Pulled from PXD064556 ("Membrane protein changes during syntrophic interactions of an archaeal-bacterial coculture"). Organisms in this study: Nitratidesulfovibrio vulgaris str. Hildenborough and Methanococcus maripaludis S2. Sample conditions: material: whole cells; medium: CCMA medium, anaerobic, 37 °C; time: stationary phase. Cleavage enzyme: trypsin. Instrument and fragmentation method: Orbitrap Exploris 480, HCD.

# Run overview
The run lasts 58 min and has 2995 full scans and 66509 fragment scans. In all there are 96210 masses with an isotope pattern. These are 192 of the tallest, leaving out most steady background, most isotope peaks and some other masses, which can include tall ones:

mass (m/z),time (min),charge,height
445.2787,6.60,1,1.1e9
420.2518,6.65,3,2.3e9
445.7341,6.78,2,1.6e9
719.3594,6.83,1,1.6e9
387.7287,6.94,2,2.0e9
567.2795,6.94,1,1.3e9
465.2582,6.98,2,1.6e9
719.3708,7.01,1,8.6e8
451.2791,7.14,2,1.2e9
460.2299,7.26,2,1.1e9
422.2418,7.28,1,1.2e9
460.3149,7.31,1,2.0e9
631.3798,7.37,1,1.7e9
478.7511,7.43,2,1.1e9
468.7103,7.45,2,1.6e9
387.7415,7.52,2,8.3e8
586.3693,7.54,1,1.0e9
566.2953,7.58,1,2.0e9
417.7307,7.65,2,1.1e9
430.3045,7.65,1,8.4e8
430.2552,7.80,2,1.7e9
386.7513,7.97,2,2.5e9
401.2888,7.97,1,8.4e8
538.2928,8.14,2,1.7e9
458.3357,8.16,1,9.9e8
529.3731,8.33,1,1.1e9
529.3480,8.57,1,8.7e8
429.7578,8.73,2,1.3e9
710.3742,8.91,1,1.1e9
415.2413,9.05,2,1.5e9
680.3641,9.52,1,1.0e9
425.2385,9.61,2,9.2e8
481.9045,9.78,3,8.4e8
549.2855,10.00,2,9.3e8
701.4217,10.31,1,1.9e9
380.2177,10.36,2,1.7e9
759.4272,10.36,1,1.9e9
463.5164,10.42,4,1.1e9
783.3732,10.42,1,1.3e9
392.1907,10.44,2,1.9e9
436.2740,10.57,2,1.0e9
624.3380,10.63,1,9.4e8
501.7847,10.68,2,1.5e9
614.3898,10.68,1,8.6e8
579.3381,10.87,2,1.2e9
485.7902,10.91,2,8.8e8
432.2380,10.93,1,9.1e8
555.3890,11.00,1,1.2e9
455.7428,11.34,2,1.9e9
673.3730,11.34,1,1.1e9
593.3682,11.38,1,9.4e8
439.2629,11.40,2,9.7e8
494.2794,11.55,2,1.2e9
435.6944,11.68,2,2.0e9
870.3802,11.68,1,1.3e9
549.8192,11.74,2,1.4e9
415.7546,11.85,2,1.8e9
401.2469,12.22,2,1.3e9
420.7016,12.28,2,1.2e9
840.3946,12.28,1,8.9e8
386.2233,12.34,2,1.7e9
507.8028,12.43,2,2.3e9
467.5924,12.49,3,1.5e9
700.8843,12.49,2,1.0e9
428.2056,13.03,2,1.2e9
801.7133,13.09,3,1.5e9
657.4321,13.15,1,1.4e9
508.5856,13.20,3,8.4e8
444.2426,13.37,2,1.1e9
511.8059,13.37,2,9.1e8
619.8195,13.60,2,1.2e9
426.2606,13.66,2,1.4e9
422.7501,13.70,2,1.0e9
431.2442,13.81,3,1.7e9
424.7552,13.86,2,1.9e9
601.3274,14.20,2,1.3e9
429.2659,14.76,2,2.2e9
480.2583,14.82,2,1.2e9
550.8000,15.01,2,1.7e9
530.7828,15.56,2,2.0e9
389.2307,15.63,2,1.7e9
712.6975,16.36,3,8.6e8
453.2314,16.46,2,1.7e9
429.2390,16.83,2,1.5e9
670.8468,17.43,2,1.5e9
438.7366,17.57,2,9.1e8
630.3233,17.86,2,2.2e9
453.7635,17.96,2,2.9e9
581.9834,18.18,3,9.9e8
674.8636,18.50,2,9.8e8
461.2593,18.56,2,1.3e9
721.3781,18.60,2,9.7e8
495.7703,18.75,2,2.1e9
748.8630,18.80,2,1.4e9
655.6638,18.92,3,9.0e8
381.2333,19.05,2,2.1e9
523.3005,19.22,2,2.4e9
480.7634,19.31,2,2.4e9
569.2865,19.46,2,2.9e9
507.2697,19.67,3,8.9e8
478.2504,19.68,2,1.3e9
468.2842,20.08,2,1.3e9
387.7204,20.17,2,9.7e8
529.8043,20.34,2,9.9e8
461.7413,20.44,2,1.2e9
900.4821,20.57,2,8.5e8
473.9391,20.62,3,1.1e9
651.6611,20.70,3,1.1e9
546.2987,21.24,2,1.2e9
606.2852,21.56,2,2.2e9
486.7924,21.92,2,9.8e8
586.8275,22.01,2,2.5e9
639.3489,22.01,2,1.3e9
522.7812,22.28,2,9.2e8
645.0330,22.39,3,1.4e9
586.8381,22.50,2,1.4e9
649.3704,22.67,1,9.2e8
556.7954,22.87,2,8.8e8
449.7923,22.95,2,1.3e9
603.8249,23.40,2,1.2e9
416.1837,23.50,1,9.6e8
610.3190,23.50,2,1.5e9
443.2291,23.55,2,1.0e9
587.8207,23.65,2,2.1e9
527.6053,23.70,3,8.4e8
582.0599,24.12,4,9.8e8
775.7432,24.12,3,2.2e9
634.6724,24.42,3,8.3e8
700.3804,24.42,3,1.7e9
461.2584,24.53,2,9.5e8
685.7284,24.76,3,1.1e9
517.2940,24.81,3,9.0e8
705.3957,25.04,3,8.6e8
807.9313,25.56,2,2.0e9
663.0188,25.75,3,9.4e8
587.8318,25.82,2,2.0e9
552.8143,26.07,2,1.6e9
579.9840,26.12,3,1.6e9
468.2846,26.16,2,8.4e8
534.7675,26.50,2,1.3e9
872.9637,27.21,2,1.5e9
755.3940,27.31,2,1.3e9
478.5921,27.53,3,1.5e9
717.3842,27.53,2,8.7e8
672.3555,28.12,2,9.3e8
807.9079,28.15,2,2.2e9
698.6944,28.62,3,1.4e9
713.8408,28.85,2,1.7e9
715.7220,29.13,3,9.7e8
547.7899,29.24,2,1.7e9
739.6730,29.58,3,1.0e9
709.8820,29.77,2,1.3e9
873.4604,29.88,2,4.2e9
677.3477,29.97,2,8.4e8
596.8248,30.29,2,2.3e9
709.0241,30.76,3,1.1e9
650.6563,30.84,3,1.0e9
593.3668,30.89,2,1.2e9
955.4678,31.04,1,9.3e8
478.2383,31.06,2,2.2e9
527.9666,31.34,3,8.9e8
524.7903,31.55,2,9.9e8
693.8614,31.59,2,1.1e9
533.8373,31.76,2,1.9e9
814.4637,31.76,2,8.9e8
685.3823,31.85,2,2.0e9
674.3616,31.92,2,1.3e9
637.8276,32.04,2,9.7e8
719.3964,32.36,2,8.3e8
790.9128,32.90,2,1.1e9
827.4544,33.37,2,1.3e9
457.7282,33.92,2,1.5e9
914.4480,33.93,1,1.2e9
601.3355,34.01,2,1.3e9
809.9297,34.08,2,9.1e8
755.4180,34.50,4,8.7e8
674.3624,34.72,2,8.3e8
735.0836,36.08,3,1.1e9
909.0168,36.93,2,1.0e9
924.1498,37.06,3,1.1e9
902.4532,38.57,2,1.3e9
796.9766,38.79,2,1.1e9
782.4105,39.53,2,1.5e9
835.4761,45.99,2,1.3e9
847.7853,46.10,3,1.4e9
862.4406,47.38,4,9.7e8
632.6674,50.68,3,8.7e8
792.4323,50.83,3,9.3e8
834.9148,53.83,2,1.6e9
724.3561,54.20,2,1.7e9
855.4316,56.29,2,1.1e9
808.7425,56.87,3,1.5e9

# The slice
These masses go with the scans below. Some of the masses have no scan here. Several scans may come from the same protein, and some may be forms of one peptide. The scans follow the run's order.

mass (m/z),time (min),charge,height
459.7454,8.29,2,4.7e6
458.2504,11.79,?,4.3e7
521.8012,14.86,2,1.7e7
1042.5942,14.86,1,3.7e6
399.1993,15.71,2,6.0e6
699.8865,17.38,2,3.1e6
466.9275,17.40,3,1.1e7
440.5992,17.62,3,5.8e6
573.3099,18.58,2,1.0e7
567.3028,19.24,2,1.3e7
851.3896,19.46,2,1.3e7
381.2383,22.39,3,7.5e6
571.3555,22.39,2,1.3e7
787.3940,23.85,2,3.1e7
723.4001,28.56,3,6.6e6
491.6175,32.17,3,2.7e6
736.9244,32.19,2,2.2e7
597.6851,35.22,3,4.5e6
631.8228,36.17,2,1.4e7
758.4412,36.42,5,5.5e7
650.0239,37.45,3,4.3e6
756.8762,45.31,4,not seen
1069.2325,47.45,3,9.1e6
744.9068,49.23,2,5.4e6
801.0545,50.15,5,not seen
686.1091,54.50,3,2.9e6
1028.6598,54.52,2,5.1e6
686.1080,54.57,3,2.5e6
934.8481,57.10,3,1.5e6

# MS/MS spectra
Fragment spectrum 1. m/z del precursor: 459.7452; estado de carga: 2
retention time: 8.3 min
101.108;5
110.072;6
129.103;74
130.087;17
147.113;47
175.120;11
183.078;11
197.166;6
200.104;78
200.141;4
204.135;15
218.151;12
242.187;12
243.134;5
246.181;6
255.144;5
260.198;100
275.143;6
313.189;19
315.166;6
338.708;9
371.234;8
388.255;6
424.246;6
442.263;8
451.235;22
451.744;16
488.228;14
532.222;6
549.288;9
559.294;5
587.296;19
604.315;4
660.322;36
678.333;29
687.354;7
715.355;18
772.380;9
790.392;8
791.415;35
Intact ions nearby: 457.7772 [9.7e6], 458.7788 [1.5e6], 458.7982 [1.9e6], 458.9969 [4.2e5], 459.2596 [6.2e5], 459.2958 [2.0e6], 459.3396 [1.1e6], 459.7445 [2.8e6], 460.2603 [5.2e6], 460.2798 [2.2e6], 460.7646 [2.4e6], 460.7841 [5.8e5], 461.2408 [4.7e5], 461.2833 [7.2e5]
Annotation:
mz,ion
101.108,a1
129.103,y1-H2O
130.087,y1-NH3
147.113,y1
315.166,b3
451.235,prec-NH3^2
587.296,y4-NH3
604.315,y4
715.355,y5-H2O
772.380,b6
790.392,y6
Leading candidate: KGEWDRK
Probability: 0.85
Protein: a variant or close relative of D-3-phosphoglycerate dehydrogenase (serA, Q6LWW6, Methanococcus maripaludis)
Likely co-fragmented peptide: KLESSDLK, charge 2, m/z 460.26; its peaks: b2 242.187, y2 260.198, y5 549.288, b6 660.322, y6 678.333, y7 791.415

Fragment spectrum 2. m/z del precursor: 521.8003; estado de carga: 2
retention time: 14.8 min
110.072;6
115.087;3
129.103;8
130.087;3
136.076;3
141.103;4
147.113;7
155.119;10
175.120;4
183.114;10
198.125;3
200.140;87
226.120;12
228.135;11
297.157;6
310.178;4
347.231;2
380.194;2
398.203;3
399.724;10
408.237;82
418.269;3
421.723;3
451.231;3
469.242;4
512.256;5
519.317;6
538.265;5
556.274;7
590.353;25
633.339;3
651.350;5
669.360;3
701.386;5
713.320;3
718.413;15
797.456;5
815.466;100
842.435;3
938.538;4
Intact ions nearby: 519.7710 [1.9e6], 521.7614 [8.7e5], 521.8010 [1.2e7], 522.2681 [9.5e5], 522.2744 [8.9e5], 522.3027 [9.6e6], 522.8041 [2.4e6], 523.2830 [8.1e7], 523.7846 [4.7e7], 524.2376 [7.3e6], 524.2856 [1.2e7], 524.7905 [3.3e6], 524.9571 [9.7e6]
Annotation:
mz,ion
129.103,y1-H2O
130.087,y1-NH3
147.113,y1
198.125,int(PQ-CO)
200.140,a2
226.120,int(PQ)
228.135,b2
297.157,int(PQA)
347.231,y3
398.203,int(PQAT)
399.724,y8-NH3^2
408.237,y8^2
418.269,y4
469.242,int(PQATA)
519.317,y5
556.274,int(PQATAS)
590.353,y6
701.386,y7-NH3
718.413,y7
797.456,y8-H2O
815.466,y8
Leading candidate: NIPQATASIK
Probability: 0.99
Protein: D-3-phosphoglycerate dehydrogenase (serA, Q6LWW6, Methanococcus maripaludis)

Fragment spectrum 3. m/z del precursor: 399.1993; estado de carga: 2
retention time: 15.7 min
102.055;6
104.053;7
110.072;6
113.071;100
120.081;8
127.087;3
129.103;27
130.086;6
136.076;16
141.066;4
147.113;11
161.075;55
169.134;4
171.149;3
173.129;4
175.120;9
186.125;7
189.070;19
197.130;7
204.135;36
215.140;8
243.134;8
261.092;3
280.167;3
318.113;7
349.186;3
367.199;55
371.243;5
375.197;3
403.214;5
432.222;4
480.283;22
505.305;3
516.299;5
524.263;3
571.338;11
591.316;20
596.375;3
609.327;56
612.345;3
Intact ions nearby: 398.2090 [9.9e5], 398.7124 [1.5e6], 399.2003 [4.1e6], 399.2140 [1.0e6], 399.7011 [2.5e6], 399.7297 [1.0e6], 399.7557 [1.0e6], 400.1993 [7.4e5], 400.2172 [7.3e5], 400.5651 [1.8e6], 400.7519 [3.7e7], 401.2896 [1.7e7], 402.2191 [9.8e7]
Annotation:
mz,ion
102.055,imm. E
104.053,imm. M
129.103,y1-H2O
130.086,y1-NH3
136.076,imm. Y
147.113,y1
161.075,a2
186.125,y2-H2O
189.070,b2
204.135,y2
215.140,int(EI-CO)
243.134,int(EI)
261.092,int(ME)
318.113,b3
349.186,y3-H2O
367.199,y3
480.283,y4
591.316,y5-H2O
609.327,y5
Leading candidate: GMEIYGK
Probability: 0.99
Protein: D-3-phosphoglycerate dehydrogenase (serA, Q6LWW6, Methanococcus maripaludis)

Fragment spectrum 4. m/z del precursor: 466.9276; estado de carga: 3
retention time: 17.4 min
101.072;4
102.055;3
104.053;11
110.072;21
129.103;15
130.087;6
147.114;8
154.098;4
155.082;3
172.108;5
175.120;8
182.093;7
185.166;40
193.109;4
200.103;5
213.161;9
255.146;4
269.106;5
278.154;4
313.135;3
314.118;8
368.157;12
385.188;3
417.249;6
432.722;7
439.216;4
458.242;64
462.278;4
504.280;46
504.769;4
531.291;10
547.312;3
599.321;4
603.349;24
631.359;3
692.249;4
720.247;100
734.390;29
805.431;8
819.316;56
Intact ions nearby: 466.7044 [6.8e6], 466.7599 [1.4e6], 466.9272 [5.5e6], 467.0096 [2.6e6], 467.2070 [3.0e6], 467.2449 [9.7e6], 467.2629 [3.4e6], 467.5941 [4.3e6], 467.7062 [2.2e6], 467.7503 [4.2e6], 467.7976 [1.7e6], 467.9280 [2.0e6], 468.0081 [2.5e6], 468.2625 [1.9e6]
Annotation:
mz,ion
101.072,imm. Q
102.055,imm. E
104.053,imm. M
110.072,imm. H
129.103,y1-H2O
130.087,y1-NH3
147.114,y1
269.106,b2
278.154,y2
439.216,b4
462.278,y4
504.769,b9^2
631.359,y11^2
Leading candidate: HMIGKEQIALMK
Probability: 0.90
Protein: D-3-phosphoglycerate dehydrogenase (serA, Q6LWW6, Methanococcus maripaludis)
Likely co-fragmented peptide: QAMVSLER, charge 2, m/z 467.25; its peaks: y1 175.120, b2 200.103, y3 417.249, y4 504.280, y5 603.349, y6 734.390, y7 805.431

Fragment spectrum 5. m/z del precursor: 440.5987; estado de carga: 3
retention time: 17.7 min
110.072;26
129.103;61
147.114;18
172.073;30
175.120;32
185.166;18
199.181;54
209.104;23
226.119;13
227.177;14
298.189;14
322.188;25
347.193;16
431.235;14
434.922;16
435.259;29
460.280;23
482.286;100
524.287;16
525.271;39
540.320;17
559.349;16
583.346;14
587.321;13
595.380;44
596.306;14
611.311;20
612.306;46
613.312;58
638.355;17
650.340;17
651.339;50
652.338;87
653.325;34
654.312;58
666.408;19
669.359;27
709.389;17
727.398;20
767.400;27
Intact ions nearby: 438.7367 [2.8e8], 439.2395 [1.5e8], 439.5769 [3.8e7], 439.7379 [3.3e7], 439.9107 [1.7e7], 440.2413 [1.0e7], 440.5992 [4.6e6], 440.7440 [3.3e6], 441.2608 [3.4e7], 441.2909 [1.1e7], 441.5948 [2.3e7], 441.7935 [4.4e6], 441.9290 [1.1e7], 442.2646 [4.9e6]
Annotation:
mz,ion
129.103,y1-H2O
147.114,y1
347.193,y3
434.922,prec-NH3^3
460.280,y4
559.349,y5
Leading candidate: KLKPYMVLAEK
Probability: 0.90
Protein: D-3-phosphoglycerate dehydrogenase (serA, Q6LWW6, Methanococcus maripaludis)

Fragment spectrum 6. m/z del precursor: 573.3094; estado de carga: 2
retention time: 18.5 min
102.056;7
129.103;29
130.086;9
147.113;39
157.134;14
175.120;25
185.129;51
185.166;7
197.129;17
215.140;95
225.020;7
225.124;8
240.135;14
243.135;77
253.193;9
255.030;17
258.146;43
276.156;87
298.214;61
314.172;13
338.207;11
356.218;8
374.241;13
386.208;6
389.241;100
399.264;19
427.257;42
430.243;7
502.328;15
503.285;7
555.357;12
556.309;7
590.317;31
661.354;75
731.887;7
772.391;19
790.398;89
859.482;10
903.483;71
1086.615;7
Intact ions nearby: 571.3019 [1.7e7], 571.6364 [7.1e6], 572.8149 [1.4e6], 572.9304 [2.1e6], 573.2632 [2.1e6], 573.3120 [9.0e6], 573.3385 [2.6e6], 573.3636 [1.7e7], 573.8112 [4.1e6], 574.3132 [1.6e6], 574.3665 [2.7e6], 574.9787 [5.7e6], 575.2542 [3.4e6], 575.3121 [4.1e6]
Annotation:
mz,ion
102.056,a1
129.103,y1-H2O
130.086,y1-NH3
147.113,y1
215.140,a2
225.124,b2-H2O
243.135,b2
314.172,int(IEA)
338.207,b3-H2O
356.218,b3
374.241,y3
427.257,int(IIEA)
503.285,y4
590.317,y5
661.354,y6
772.391,y7-H2O
790.398,y7
903.483,y8
Leading candidate: EIIEASENLK
Probability: 0.99
Protein: D-3-phosphoglycerate dehydrogenase (serA, Q6LWW6, Methanococcus maripaludis)

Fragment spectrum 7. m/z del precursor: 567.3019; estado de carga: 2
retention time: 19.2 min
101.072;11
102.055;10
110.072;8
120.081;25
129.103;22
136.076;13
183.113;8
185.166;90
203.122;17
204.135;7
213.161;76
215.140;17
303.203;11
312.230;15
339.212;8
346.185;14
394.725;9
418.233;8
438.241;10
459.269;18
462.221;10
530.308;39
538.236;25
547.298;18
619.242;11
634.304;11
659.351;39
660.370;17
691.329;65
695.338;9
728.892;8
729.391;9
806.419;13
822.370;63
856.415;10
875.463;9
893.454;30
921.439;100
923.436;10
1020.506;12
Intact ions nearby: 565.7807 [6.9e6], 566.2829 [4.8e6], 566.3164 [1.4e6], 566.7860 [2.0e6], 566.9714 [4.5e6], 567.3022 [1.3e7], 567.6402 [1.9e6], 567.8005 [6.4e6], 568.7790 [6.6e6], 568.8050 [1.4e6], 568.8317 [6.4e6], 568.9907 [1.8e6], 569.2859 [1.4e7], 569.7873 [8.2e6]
Annotation:
mz,ion
102.055,imm. E
129.103,y1-H2O
185.166,a2
204.135,y2
213.161,b2
303.203,y3
312.230,b3
418.233,y4
634.304,y6
691.329,y7
822.370,y8
921.439,y9
1020.506,y10
Leading candidate: IVVMGSEDVGK
Probability: 0.99
Protein: Putative GTPase (MMP1715, Q6LWJ4, Methanococcus maripaludis)
Likely co-fragmented peptide: ELKGHLQSFEAINGR, charge 3, m/z 566.97; its peaks: y3 346.185, y4 459.269, y5 530.308, y6 659.351, y7 806.419, y8 893.454

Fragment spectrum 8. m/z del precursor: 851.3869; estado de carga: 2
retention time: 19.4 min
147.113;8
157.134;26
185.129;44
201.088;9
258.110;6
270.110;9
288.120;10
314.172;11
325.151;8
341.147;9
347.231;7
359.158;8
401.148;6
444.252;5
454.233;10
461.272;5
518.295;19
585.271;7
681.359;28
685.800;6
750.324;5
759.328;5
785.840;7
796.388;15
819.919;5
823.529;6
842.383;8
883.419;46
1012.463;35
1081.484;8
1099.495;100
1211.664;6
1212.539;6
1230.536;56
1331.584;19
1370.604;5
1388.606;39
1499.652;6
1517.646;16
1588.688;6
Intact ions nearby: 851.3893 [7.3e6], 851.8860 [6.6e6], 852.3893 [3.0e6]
Annotation:
mz,ion
147.113,y1
157.134,a2
185.129,b2
201.088,int(AE)
258.110,int(AEG)
270.110,int(EGT-H2O)
288.120,int(EGT)
314.172,b3
347.231,y3
359.158,int(AEGT)
444.252,y4-NH3
454.233,b5-H2O
461.272,y4
518.295,y5
585.271,b6-H2O
681.359,y6
685.800,y13-H2O^2
750.324,y14-H2O^2
759.328,y14^2
785.840,y15-H2O^2
796.388,y7
842.383,prec-H2O^2
883.419,y8
1012.463,y9
1081.484,y10-H2O
1099.495,y10
1230.536,y11
1331.584,y12
1370.604,y13-H2O
1388.606,y13
1517.646,y14
1588.688,y15
Leading candidate: IAEGTMSESDYGNSIK
Probability: 0.99
Protein: D-3-phosphoglycerate dehydrogenase (serA, Q6LWW6, Methanococcus maripaludis)

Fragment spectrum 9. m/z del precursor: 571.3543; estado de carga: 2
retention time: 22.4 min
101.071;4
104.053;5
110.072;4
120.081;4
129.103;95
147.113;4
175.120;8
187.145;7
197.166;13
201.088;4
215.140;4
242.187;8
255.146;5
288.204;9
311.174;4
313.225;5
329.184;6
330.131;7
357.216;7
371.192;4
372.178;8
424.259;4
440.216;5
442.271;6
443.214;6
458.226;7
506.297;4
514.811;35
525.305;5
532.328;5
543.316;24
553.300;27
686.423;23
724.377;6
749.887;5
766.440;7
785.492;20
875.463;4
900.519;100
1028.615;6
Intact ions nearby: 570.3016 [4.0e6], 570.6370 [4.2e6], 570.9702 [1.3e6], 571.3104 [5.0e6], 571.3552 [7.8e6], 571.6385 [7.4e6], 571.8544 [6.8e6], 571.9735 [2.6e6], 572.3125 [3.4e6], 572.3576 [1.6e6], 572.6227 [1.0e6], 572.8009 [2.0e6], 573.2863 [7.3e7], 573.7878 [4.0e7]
Annotation:
mz,ion
175.120,y1
242.187,b2
288.204,y2
330.131,int(DVD)
357.216,b3
458.226,int(KDVD)
506.297,y9-NH3^2
514.811,y9^2
553.300,b5-H2O
686.423,y6
785.492,y7
900.519,y8
1028.615,y9
Leading candidate: IKDVDALVIR
Probability: 0.99
Protein: D-3-phosphoglycerate dehydrogenase (serA, Q6LWW6, Methanococcus maripaludis)

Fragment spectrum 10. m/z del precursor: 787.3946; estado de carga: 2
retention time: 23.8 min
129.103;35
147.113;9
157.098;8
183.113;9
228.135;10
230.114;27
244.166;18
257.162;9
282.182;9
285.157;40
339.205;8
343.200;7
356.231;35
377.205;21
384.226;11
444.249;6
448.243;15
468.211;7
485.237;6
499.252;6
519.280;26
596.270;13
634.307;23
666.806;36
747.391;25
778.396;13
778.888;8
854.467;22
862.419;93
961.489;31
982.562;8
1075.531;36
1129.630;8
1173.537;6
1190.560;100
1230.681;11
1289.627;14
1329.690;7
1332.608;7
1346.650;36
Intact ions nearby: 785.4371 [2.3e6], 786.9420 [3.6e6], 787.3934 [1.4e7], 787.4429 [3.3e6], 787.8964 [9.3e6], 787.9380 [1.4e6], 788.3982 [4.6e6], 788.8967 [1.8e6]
Annotation:
mz,ion
129.103,y1-H2O
147.113,y1
157.098,int(GV)
228.135,b3
257.162,a4
285.157,b4
356.231,a5
377.205,y3
384.226,b5
448.243,y4
499.252,b6
519.280,y5
596.270,b7-NH3
634.307,y6
747.391,y7
862.419,y8
961.489,y9
1075.531,y10
1173.537,y11-NH3
1190.560,y11
1289.627,y12
1346.650,y13
Leading candidate: AGVGVDNVDLDAATEK
Probability: 0.99
Protein: D-3-phosphoglycerate dehydrogenase (serA, Q6LWW6, Methanococcus maripaludis)
Likely co-fragmented peptide: TQITFKPIEAEAPK, charge 2, m/z 786.94; its peaks: b2 230.114, y2 244.166, b3 343.200, b4 444.249, y8 854.467, y9 982.562, b10 1129.630, y11 1230.681

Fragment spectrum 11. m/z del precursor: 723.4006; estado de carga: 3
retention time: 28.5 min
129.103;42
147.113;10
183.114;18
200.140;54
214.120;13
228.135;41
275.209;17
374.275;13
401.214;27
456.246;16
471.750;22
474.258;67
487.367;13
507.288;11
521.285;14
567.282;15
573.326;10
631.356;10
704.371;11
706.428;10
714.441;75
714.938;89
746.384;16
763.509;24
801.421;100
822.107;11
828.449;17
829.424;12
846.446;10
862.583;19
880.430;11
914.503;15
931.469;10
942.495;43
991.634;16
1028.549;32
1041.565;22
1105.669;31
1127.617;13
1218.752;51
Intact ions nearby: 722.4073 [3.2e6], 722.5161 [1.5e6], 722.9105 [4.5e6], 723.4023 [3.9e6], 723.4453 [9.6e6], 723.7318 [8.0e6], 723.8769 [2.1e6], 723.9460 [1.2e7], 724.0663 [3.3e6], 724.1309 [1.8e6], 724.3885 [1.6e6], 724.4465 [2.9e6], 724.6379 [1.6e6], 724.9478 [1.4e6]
Annotation:
mz,ion
129.103,y1-H2O
147.113,y1
401.214,y7^2
456.246,y4-H2O
471.750,b9^2
474.258,y4
521.285,b10^2
573.326,y5
704.371,y6
801.421,y7
828.449,b8
914.503,y8
942.495,b9
1028.549,y9
1041.565,b10
1127.617,y10
Leading candidate: ILKGESAENVVNLPMVPTEK
Probability: 0.99
Protein: D-3-phosphoglycerate dehydrogenase (serA, Q6LWW6, Methanococcus maripaludis)
Likely co-fragmented peptide: QVLNEVYIIVKK, charge 2, m/z 723.44; its peaks: b2 228.135, y2 275.209, y3 374.275, y6 763.509, y7 862.583, y9 1105.669, y10 1218.752

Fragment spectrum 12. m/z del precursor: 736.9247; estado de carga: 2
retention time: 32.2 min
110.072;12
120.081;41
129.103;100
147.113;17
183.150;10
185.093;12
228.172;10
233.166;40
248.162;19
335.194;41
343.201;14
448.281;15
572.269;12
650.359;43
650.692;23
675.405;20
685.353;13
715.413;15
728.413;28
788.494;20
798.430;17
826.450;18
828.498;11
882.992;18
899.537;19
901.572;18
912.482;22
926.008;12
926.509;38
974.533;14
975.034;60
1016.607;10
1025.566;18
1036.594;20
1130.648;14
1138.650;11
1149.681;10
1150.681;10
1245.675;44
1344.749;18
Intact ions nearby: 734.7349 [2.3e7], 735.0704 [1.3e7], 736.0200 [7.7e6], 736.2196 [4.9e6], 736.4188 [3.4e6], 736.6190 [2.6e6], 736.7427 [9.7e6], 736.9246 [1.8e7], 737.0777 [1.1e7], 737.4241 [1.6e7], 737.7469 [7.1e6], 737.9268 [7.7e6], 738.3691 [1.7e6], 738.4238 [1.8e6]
Annotation:
mz,ion
129.103,y1-H2O
147.113,y1
228.172,b2
248.162,y2
335.194,y3
343.201,b3
448.281,y4
572.269,b5
675.405,y6
685.353,b6
728.413,prec-NH3^2
788.494,y7
798.430,b7
901.572,y8
912.482,b8
1016.607,y9
1025.566,b9
1130.648,y10
1138.650,b10
1245.675,y11
1344.749,y12
Leading candidate: KVDNDIINLLSTK
Probability: 0.99
Protein: Putative GTPase (MMP1715, Q6LWJ4, Methanococcus maripaludis)
Likely co-fragmented peptide: FLPSLDEEKLHAIQLEGLR, charge 3, m/z 736.74; its peaks: y6 715.413, y7 828.498, y8 899.537, y9 1036.594, y10 1149.681

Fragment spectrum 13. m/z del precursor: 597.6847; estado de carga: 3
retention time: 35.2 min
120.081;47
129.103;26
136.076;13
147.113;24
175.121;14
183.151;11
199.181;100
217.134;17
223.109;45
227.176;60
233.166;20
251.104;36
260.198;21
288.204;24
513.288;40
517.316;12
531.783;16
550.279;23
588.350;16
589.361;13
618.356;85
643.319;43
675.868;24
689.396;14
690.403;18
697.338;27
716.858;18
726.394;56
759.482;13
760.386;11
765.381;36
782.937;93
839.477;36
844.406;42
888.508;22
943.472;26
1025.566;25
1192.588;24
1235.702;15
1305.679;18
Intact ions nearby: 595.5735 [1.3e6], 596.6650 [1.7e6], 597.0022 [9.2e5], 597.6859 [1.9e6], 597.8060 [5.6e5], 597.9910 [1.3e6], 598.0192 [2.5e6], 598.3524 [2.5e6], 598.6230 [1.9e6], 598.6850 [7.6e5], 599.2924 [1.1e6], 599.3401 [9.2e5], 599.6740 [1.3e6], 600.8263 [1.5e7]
Annotation:
mz,ion
129.103,y1-H2O
147.113,y1
199.181,a2
227.176,b2
260.198,y2
513.288,y9^2
618.356,y11^2
675.868,y12^2
726.394,y13^2
782.937,y14^2
839.477,y15^2
888.508,y8
1025.566,y9
1235.702,y11
Leading candidate: ILITDPLHESAVEILK
Probability: 0.99
Protein: D-3-phosphoglycerate dehydrogenase (serA, Q6LWW6, Methanococcus maripaludis)

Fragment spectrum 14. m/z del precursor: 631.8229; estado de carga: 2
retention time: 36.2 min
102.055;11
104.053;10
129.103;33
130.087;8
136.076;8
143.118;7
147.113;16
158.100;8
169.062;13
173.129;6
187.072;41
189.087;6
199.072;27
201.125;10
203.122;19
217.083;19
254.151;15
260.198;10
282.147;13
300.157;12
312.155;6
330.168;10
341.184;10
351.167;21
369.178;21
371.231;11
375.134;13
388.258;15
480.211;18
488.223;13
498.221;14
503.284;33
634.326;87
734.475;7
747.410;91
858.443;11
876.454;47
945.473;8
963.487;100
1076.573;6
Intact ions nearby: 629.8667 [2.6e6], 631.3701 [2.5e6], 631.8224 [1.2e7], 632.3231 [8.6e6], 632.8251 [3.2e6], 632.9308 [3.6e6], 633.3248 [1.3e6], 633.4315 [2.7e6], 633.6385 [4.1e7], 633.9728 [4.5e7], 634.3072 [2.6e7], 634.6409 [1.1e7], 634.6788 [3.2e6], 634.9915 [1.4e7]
Annotation:
mz,ion
102.055,a1
104.053,imm. M
129.103,y1-H2O
130.087,y1-NH3
147.113,y1
169.062,b2-H2O
173.129,int(LS-CO)
187.072,b2
189.087,int(SE-CO)
199.072,int(SE-H2O)
201.125,int(LS)
217.083,int(SE)
260.198,y2
282.147,b3-H2O
300.157,b3
312.155,int(LSE-H2O)
330.168,int(LSE)
369.178,b4-H2O
371.231,y3-NH3
375.134,int(MDQ)
388.258,y3
488.223,int(IMDQ)
498.221,b5-H2O
503.284,y4
634.326,y5
747.410,y6
858.443,y7-H2O
876.454,y7
945.473,y8-H2O
963.487,y8
1076.573,y9
Leading candidate: EGLSEIMDQLK
Probability: 0.99
Protein: Putative GTPase (MMP1715, Q6LWJ4, Methanococcus maripaludis)

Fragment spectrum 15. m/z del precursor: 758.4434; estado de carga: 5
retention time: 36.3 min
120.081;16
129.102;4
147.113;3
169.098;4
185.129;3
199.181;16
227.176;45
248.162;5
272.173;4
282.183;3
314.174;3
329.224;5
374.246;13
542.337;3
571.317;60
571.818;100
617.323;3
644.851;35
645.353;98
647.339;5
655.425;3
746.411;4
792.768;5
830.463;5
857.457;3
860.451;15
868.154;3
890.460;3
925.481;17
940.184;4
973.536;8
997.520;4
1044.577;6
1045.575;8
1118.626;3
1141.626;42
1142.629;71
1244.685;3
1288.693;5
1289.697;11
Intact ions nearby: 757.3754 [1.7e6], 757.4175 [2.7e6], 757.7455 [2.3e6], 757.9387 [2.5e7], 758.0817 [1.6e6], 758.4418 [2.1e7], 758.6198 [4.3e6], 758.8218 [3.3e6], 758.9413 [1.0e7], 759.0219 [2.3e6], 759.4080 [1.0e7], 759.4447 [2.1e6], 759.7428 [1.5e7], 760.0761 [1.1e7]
Annotation: -
Leading candidate: no peptide assigned
Part of the spectrum fits: LLFPAINVNDAVTK, charge 2, m/z 757.94; its peaks: y1 147.113, b2 227.176, y2 248.162, b3 374.246, b5 542.337, y6 647.339, y8 860.451, y9 973.536, y11 1141.626, y12 1288.693

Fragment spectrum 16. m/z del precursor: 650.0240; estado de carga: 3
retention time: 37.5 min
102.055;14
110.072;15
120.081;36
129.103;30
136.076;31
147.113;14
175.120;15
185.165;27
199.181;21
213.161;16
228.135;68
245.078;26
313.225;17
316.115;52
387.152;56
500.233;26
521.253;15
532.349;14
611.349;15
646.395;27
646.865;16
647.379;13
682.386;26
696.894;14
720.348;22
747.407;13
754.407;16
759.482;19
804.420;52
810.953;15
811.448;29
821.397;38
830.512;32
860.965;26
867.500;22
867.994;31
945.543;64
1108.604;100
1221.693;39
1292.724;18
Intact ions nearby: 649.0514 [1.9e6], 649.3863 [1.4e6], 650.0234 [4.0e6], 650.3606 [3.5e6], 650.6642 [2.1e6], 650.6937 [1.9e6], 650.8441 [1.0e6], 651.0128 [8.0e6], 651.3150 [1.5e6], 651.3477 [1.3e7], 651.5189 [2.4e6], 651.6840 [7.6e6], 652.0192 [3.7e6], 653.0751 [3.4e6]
Annotation:
mz,ion
102.055,imm. E
129.103,y1-H2O
136.076,imm. Y
147.113,y1
228.135,b3
245.078,int(DE)
316.115,int(DEA)
387.152,int(DEAA)
532.349,y5
611.349,y11^2
646.395,y6
646.865,y12^2
682.386,y13^2
759.482,y7
804.420,y15^2
830.512,y8
860.965,y16^2
945.543,y9
1108.604,y10
1221.693,y11
1292.724,y12
Leading candidate: GGLIDEAALYDALNSGKIK
Probability: 0.99
Protein: D-3-phosphoglycerate dehydrogenase (serA, Q6LWW6, Methanococcus maripaludis)

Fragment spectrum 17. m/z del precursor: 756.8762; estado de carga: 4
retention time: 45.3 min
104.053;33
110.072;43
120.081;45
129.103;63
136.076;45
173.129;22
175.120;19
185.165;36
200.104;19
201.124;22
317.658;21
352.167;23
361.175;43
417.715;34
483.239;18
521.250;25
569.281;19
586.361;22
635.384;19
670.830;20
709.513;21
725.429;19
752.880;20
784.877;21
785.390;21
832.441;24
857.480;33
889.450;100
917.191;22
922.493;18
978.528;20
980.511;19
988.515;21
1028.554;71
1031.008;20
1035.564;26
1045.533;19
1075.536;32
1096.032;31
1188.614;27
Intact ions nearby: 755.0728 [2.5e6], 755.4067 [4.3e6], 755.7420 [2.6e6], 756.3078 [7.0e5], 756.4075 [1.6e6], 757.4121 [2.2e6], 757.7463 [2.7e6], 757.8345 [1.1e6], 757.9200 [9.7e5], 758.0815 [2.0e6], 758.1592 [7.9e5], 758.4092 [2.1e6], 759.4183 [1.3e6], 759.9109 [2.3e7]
Annotation:
mz,ion
104.053,imm. M
110.072,imm. H
120.081,imm. F
175.120,y1
317.658,b6^2
352.167,b7-H2O^2
361.175,b7^2
417.715,b8^2
483.239,b9^2
569.281,b15^3
670.830,b12^2
1075.536,y9
1096.032,y18^2
1188.614,y10
Leading candidate: REPGGHSIMFLDIDHMISDEVLDEIR
Probability: 0.90
Protein: D-3-phosphoglycerate dehydrogenase (serA, Q6LWW6, Methanococcus maripaludis)

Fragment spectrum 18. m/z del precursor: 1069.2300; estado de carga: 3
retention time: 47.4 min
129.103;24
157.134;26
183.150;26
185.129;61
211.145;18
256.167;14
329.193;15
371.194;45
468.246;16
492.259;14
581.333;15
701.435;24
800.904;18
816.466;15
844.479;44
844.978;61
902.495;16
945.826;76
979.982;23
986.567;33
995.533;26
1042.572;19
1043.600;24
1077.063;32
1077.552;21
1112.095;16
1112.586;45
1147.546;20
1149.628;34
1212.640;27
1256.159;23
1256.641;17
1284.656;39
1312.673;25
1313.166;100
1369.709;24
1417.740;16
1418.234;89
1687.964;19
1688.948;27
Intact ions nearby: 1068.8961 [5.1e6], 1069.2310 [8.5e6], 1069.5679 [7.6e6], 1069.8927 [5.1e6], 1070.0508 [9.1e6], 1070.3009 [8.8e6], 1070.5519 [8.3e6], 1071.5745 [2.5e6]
Annotation:
mz,ion
157.134,a2
185.129,b2
256.167,b3
371.194,b4
468.246,b5
581.333,b6
701.435,y6
816.466,y7
844.479,y15^2
844.978,y15^2 M+1
986.567,y9
1112.095,y19^2
1149.628,y10
1312.673,y24^2
1313.166,y24^2 M+1
1417.740,y26^2
1418.234,y26^2 M+1
1687.964,y15
Leading candidate: IAADPLGGSSLAYWDPIAEKYGLDITVVNR at M+1
Probability: 0.90

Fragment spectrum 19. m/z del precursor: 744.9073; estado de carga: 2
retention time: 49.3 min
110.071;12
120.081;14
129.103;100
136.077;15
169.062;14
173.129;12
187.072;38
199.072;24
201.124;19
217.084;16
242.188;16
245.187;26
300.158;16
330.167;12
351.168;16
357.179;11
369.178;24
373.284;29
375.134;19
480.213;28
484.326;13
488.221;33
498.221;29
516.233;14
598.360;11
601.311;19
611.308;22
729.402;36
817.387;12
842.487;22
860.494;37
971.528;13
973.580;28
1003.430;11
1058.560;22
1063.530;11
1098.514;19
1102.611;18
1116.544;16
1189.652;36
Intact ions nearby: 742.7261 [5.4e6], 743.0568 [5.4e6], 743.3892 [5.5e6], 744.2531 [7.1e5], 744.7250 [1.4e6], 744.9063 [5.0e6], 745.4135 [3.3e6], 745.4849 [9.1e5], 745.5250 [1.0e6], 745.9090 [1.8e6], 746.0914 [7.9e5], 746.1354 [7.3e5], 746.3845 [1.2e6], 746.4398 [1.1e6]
Relative to scan 14, the neutral mass is about 226.17 Da heavier. Recurring here: scan 14's b2 and b3. Shifted by that mass: scan 14's y1 to 373.284 (y3 here), y5 to 860.494 (y7 here), y6 to 973.580 (y8 here), y7 to 1102.611 (y9 here), y8 to 1189.652 (y10 here).
Annotation:
mz,ion
169.062,b2-H2O
173.129,int(LS-CO)
187.072,b2
199.072,int(SE-H2O)
201.124,int(LS)
217.084,int(SE)
242.188,int(LK)
245.187,y2
300.158,b3
330.167,int(LSE)
357.179,int(DQL)
369.178,b4-H2O
373.284,y3
375.134,int(MDQ)
488.221,int(IMDQ)
498.221,b5-H2O
516.233,b5
611.308,b6-H2O
842.487,y7-H2O
860.494,y7
973.580,y8
1003.430,b9
1098.514,b10-H2O
1102.611,y9
1116.544,b10
1189.652,y10
Leading candidate: EGLSEIMDQLKII
Probability: 0.99
Protein: Putative GTPase (MMP1715, Q6LWJ4, Methanococcus maripaludis)

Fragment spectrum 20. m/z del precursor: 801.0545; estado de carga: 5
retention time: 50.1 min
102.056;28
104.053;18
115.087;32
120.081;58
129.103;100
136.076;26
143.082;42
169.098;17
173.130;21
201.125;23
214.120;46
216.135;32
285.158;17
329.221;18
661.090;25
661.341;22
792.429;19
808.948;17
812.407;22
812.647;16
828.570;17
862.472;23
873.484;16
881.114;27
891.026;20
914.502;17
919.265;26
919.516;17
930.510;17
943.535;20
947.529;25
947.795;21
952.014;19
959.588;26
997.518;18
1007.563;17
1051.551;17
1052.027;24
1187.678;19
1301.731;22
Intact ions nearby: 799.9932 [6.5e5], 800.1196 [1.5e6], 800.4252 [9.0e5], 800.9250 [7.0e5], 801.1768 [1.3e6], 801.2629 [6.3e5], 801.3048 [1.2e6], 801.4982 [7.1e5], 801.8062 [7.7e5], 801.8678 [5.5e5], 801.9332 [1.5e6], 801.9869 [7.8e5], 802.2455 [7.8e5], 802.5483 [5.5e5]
Annotation:
mz,ion
102.056,imm. E
129.103,y1-H2O
216.135,b2
329.221,b3
943.535,y18^2
959.588,y8
1007.563,y19^2
Leading candidate: SKILITDPLHESAVEILKQAGEVEVATGLTVEELKLK
Probability: 0.60
Protein: D-3-phosphoglycerate dehydrogenase (serA, Q6LWW6, Methanococcus maripaludis), if the peptide is right

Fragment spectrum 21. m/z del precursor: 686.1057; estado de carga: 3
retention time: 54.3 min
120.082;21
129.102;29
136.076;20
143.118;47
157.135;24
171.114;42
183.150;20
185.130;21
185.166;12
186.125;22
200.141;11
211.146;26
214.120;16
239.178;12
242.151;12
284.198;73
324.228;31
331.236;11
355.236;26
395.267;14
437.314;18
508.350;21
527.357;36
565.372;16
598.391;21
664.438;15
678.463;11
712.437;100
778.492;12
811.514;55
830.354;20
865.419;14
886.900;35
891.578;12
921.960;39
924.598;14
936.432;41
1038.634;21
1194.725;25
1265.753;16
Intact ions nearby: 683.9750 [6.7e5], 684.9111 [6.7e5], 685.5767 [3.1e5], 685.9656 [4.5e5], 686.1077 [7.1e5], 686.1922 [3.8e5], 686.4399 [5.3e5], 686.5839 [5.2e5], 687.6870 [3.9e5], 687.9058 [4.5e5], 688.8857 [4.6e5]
Annotation:
mz,ion
129.102,y1-H2O
143.118,a2
157.135,int(LA-CO)
171.114,b2
183.150,int(PI-CO)
185.130,int(LA)
186.125,int(VN-CO)
200.141,y2-H2O
211.146,int(PI)
214.120,int(VN)
242.151,int(LAG)
284.198,b3
324.228,int(PIL)
331.236,y3
355.236,b4
395.267,int(ILAP)
437.314,int(PILL)
508.350,int(PILLA)
527.357,y5
565.372,b6
598.391,y6
678.463,b7
712.437,y7
811.514,y8
924.598,y9
1038.634,y10
1194.725,y12
1265.753,y13
Leading candidate: GILAPILLAGVNLVNAPVIAK
Probability: 0.99
Protein: D-3-phosphoglycerate dehydrogenase (serA, Q6LWW6, Methanococcus maripaludis)

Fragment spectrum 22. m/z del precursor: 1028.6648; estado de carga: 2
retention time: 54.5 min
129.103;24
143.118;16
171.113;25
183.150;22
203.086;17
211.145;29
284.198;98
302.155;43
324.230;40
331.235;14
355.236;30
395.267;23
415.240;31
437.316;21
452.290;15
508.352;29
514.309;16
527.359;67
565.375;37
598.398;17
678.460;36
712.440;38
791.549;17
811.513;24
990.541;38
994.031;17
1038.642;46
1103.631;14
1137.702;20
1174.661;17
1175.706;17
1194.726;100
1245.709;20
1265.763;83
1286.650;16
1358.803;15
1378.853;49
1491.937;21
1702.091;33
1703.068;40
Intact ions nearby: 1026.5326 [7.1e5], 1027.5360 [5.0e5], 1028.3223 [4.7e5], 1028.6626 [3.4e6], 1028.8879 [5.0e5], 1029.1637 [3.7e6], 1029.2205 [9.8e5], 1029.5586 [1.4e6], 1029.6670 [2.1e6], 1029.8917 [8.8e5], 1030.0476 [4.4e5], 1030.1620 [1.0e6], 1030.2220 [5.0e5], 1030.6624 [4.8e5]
Same neutral mass as scan 21, in a different charge state and at about the same time. Recurring here: scan 21's y3, y5, y6, y7, y8, y10, y12 and y13.
Annotation:
mz,ion
129.103,y1-H2O
143.118,a2
171.113,b2
183.150,int(PI-CO)
211.145,int(PI)
284.198,b3
324.230,int(PIL)
331.235,y3
355.236,b4
395.267,int(ILAP)
437.316,int(PILL)
452.290,b5
508.352,int(PILLA)
527.359,y5
565.375,b6
598.398,y6
678.460,b7
712.440,y7
791.549,b8
811.513,y8
1038.642,y10
1137.702,y11
1194.726,y12
1265.763,y13
1378.853,y14
1491.937,y15
1702.091,y17
Leading candidate: GILAPILLAGVNLVNAPVIAK
Probability: 0.90
Protein: D-3-phosphoglycerate dehydrogenase (serA, Q6LWW6, Methanococcus maripaludis)

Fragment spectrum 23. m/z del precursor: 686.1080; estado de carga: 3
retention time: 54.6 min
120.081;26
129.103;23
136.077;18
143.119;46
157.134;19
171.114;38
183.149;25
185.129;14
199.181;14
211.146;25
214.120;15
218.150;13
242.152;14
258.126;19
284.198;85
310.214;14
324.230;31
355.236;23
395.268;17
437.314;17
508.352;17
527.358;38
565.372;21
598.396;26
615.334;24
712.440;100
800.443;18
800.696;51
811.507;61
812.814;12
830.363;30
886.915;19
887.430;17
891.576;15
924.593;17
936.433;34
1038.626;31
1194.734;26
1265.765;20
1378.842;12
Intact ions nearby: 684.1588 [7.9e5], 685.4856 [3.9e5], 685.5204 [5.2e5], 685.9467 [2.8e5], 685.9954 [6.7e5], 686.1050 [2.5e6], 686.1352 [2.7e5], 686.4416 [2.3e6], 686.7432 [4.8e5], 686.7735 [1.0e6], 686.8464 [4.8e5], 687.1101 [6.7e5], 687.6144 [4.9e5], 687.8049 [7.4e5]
The same precursor as scan 21 and at about the same time. Recurring here: that scan's b6, y5, y6, y7, y8, y9, y12 and y13.
Annotation:
mz,ion
129.103,y1-H2O
143.119,a2
157.134,int(LA-CO)
171.114,b2
183.149,int(PI-CO)
185.129,int(LA)
211.146,int(PI)
214.120,int(VN)
218.150,y2
242.152,int(LAG)
284.198,b3
310.214,int(PVI)
324.230,int(PIL)
355.236,b4
395.268,int(ILAP)
437.314,int(PILL)
508.352,int(PILLA)
527.358,y5
565.372,b6
598.396,y6
712.440,y7
811.507,y8
924.593,y9
1194.734,y12
1265.765,y13
1378.842,y14
Leading candidate: GILAPILLAGVNLVNAPVIAK
Probability: 0.99
Protein: D-3-phosphoglycerate dehydrogenase (serA, Q6LWW6, Methanococcus maripaludis)

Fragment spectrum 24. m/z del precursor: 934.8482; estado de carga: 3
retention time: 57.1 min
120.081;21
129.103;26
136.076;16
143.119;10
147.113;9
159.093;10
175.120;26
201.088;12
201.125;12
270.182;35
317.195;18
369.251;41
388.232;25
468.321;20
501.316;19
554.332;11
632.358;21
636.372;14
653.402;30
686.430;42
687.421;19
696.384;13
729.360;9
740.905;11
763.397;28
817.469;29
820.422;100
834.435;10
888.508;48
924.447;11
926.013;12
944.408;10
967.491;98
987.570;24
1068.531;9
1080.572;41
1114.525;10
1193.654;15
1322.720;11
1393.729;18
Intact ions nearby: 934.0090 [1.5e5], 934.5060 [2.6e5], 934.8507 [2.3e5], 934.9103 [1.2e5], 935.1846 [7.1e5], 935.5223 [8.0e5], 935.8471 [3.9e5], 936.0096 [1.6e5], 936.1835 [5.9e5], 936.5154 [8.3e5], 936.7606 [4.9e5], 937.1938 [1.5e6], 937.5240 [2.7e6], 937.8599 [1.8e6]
Annotation:
mz,ion
120.081,imm. F
143.119,a2
175.120,y1
201.088,int(AE)
201.125,int(SI)
270.182,b3
317.195,y3
369.251,b4
388.232,y4
468.321,b5
501.316,y5
632.358,y6
636.372,b7-NH3
653.402,b7
763.397,y7
820.422,y8
967.491,y9
1080.572,y10
1193.654,y11
1393.729,y13
Leading candidate: GIVVVNAPDASSISVAELLFGMMLAAAR
Probability: 0.90
Protein: D-3-phosphoglycerate dehydrogenase (serA, Q6LWW6, Methanococcus maripaludis)

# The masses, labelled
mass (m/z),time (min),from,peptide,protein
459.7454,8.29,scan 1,KGEWDRK,a variant or close relative of serA
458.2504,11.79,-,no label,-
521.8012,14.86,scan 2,NIPQATASIK,serA
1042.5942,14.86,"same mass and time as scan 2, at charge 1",NIPQATASIK,serA
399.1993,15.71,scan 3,GMEIYGK,serA
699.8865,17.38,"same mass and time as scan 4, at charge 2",HMIGKEQIALMK,serA
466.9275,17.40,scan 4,HMIGKEQIALMK,serA
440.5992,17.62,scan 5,KLKPYMVLAEK,serA
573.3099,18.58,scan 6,EIIEASENLK,serA
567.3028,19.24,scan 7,IVVMGSEDVGK,Putative GTPase (Q6LWJ4)
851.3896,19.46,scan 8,IAEGTMSESDYGNSIK,serA
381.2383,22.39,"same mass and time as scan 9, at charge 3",IKDVDALVIR,serA
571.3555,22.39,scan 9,IKDVDALVIR,serA
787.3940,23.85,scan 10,AGVGVDNVDLDAATEK,serA
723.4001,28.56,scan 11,ILKGESAENVVNLPMVPTEK,serA
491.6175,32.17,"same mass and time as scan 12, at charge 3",KVDNDIINLLSTK,Putative GTPase (Q6LWJ4)
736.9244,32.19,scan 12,KVDNDIINLLSTK,Putative GTPase (Q6LWJ4)
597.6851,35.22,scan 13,ILITDPLHESAVEILK,serA
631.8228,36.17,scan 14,EGLSEIMDQLK,Putative GTPase (Q6LWJ4)
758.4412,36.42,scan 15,no label,-
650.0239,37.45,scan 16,GGLIDEAALYDALNSGKIK,serA
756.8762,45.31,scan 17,REPGGHSIMFLDIDHMISDEVLDEIR,serA
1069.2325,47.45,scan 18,IAADPLGGSSLAYWDPIAEKYGLDITVVNR at M+1,-
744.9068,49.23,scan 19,EGLSEIMDQLKII,Putative GTPase (Q6LWJ4)
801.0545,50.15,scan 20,SKILITDPLHESAVEILKQAGEVEVATGLTVEELKLK (uncertain),"serA, if the peptide is right"
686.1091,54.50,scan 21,GILAPILLAGVNLVNAPVIAK,serA
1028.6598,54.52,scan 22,GILAPILLAGVNLVNAPVIAK,serA
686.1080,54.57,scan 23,GILAPILLAGVNLVNAPVIAK,serA
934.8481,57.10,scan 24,GIVVVNAPDASSISVAELLFGMMLAAAR,serA

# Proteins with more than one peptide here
- Scans 1, 2, 3, 4, 5, 6, 8, 9, 10, 11, 13, 16, 17, 21, 22, 23 and 24: 15 peptides of D-3-phosphoglycerate dehydrogenase (serA, Q6LWW6, Methanococcus maripaludis) or of its close relatives. Scan 20 may belong here too.
- Scans 7, 12, 14 and 19: 4 peptides of Putative GTPase (MMP1715, Q6LWJ4, Methanococcus maripaludis). These scans cover residues 7-17, 89-101 and 145-157 of its 157 residues.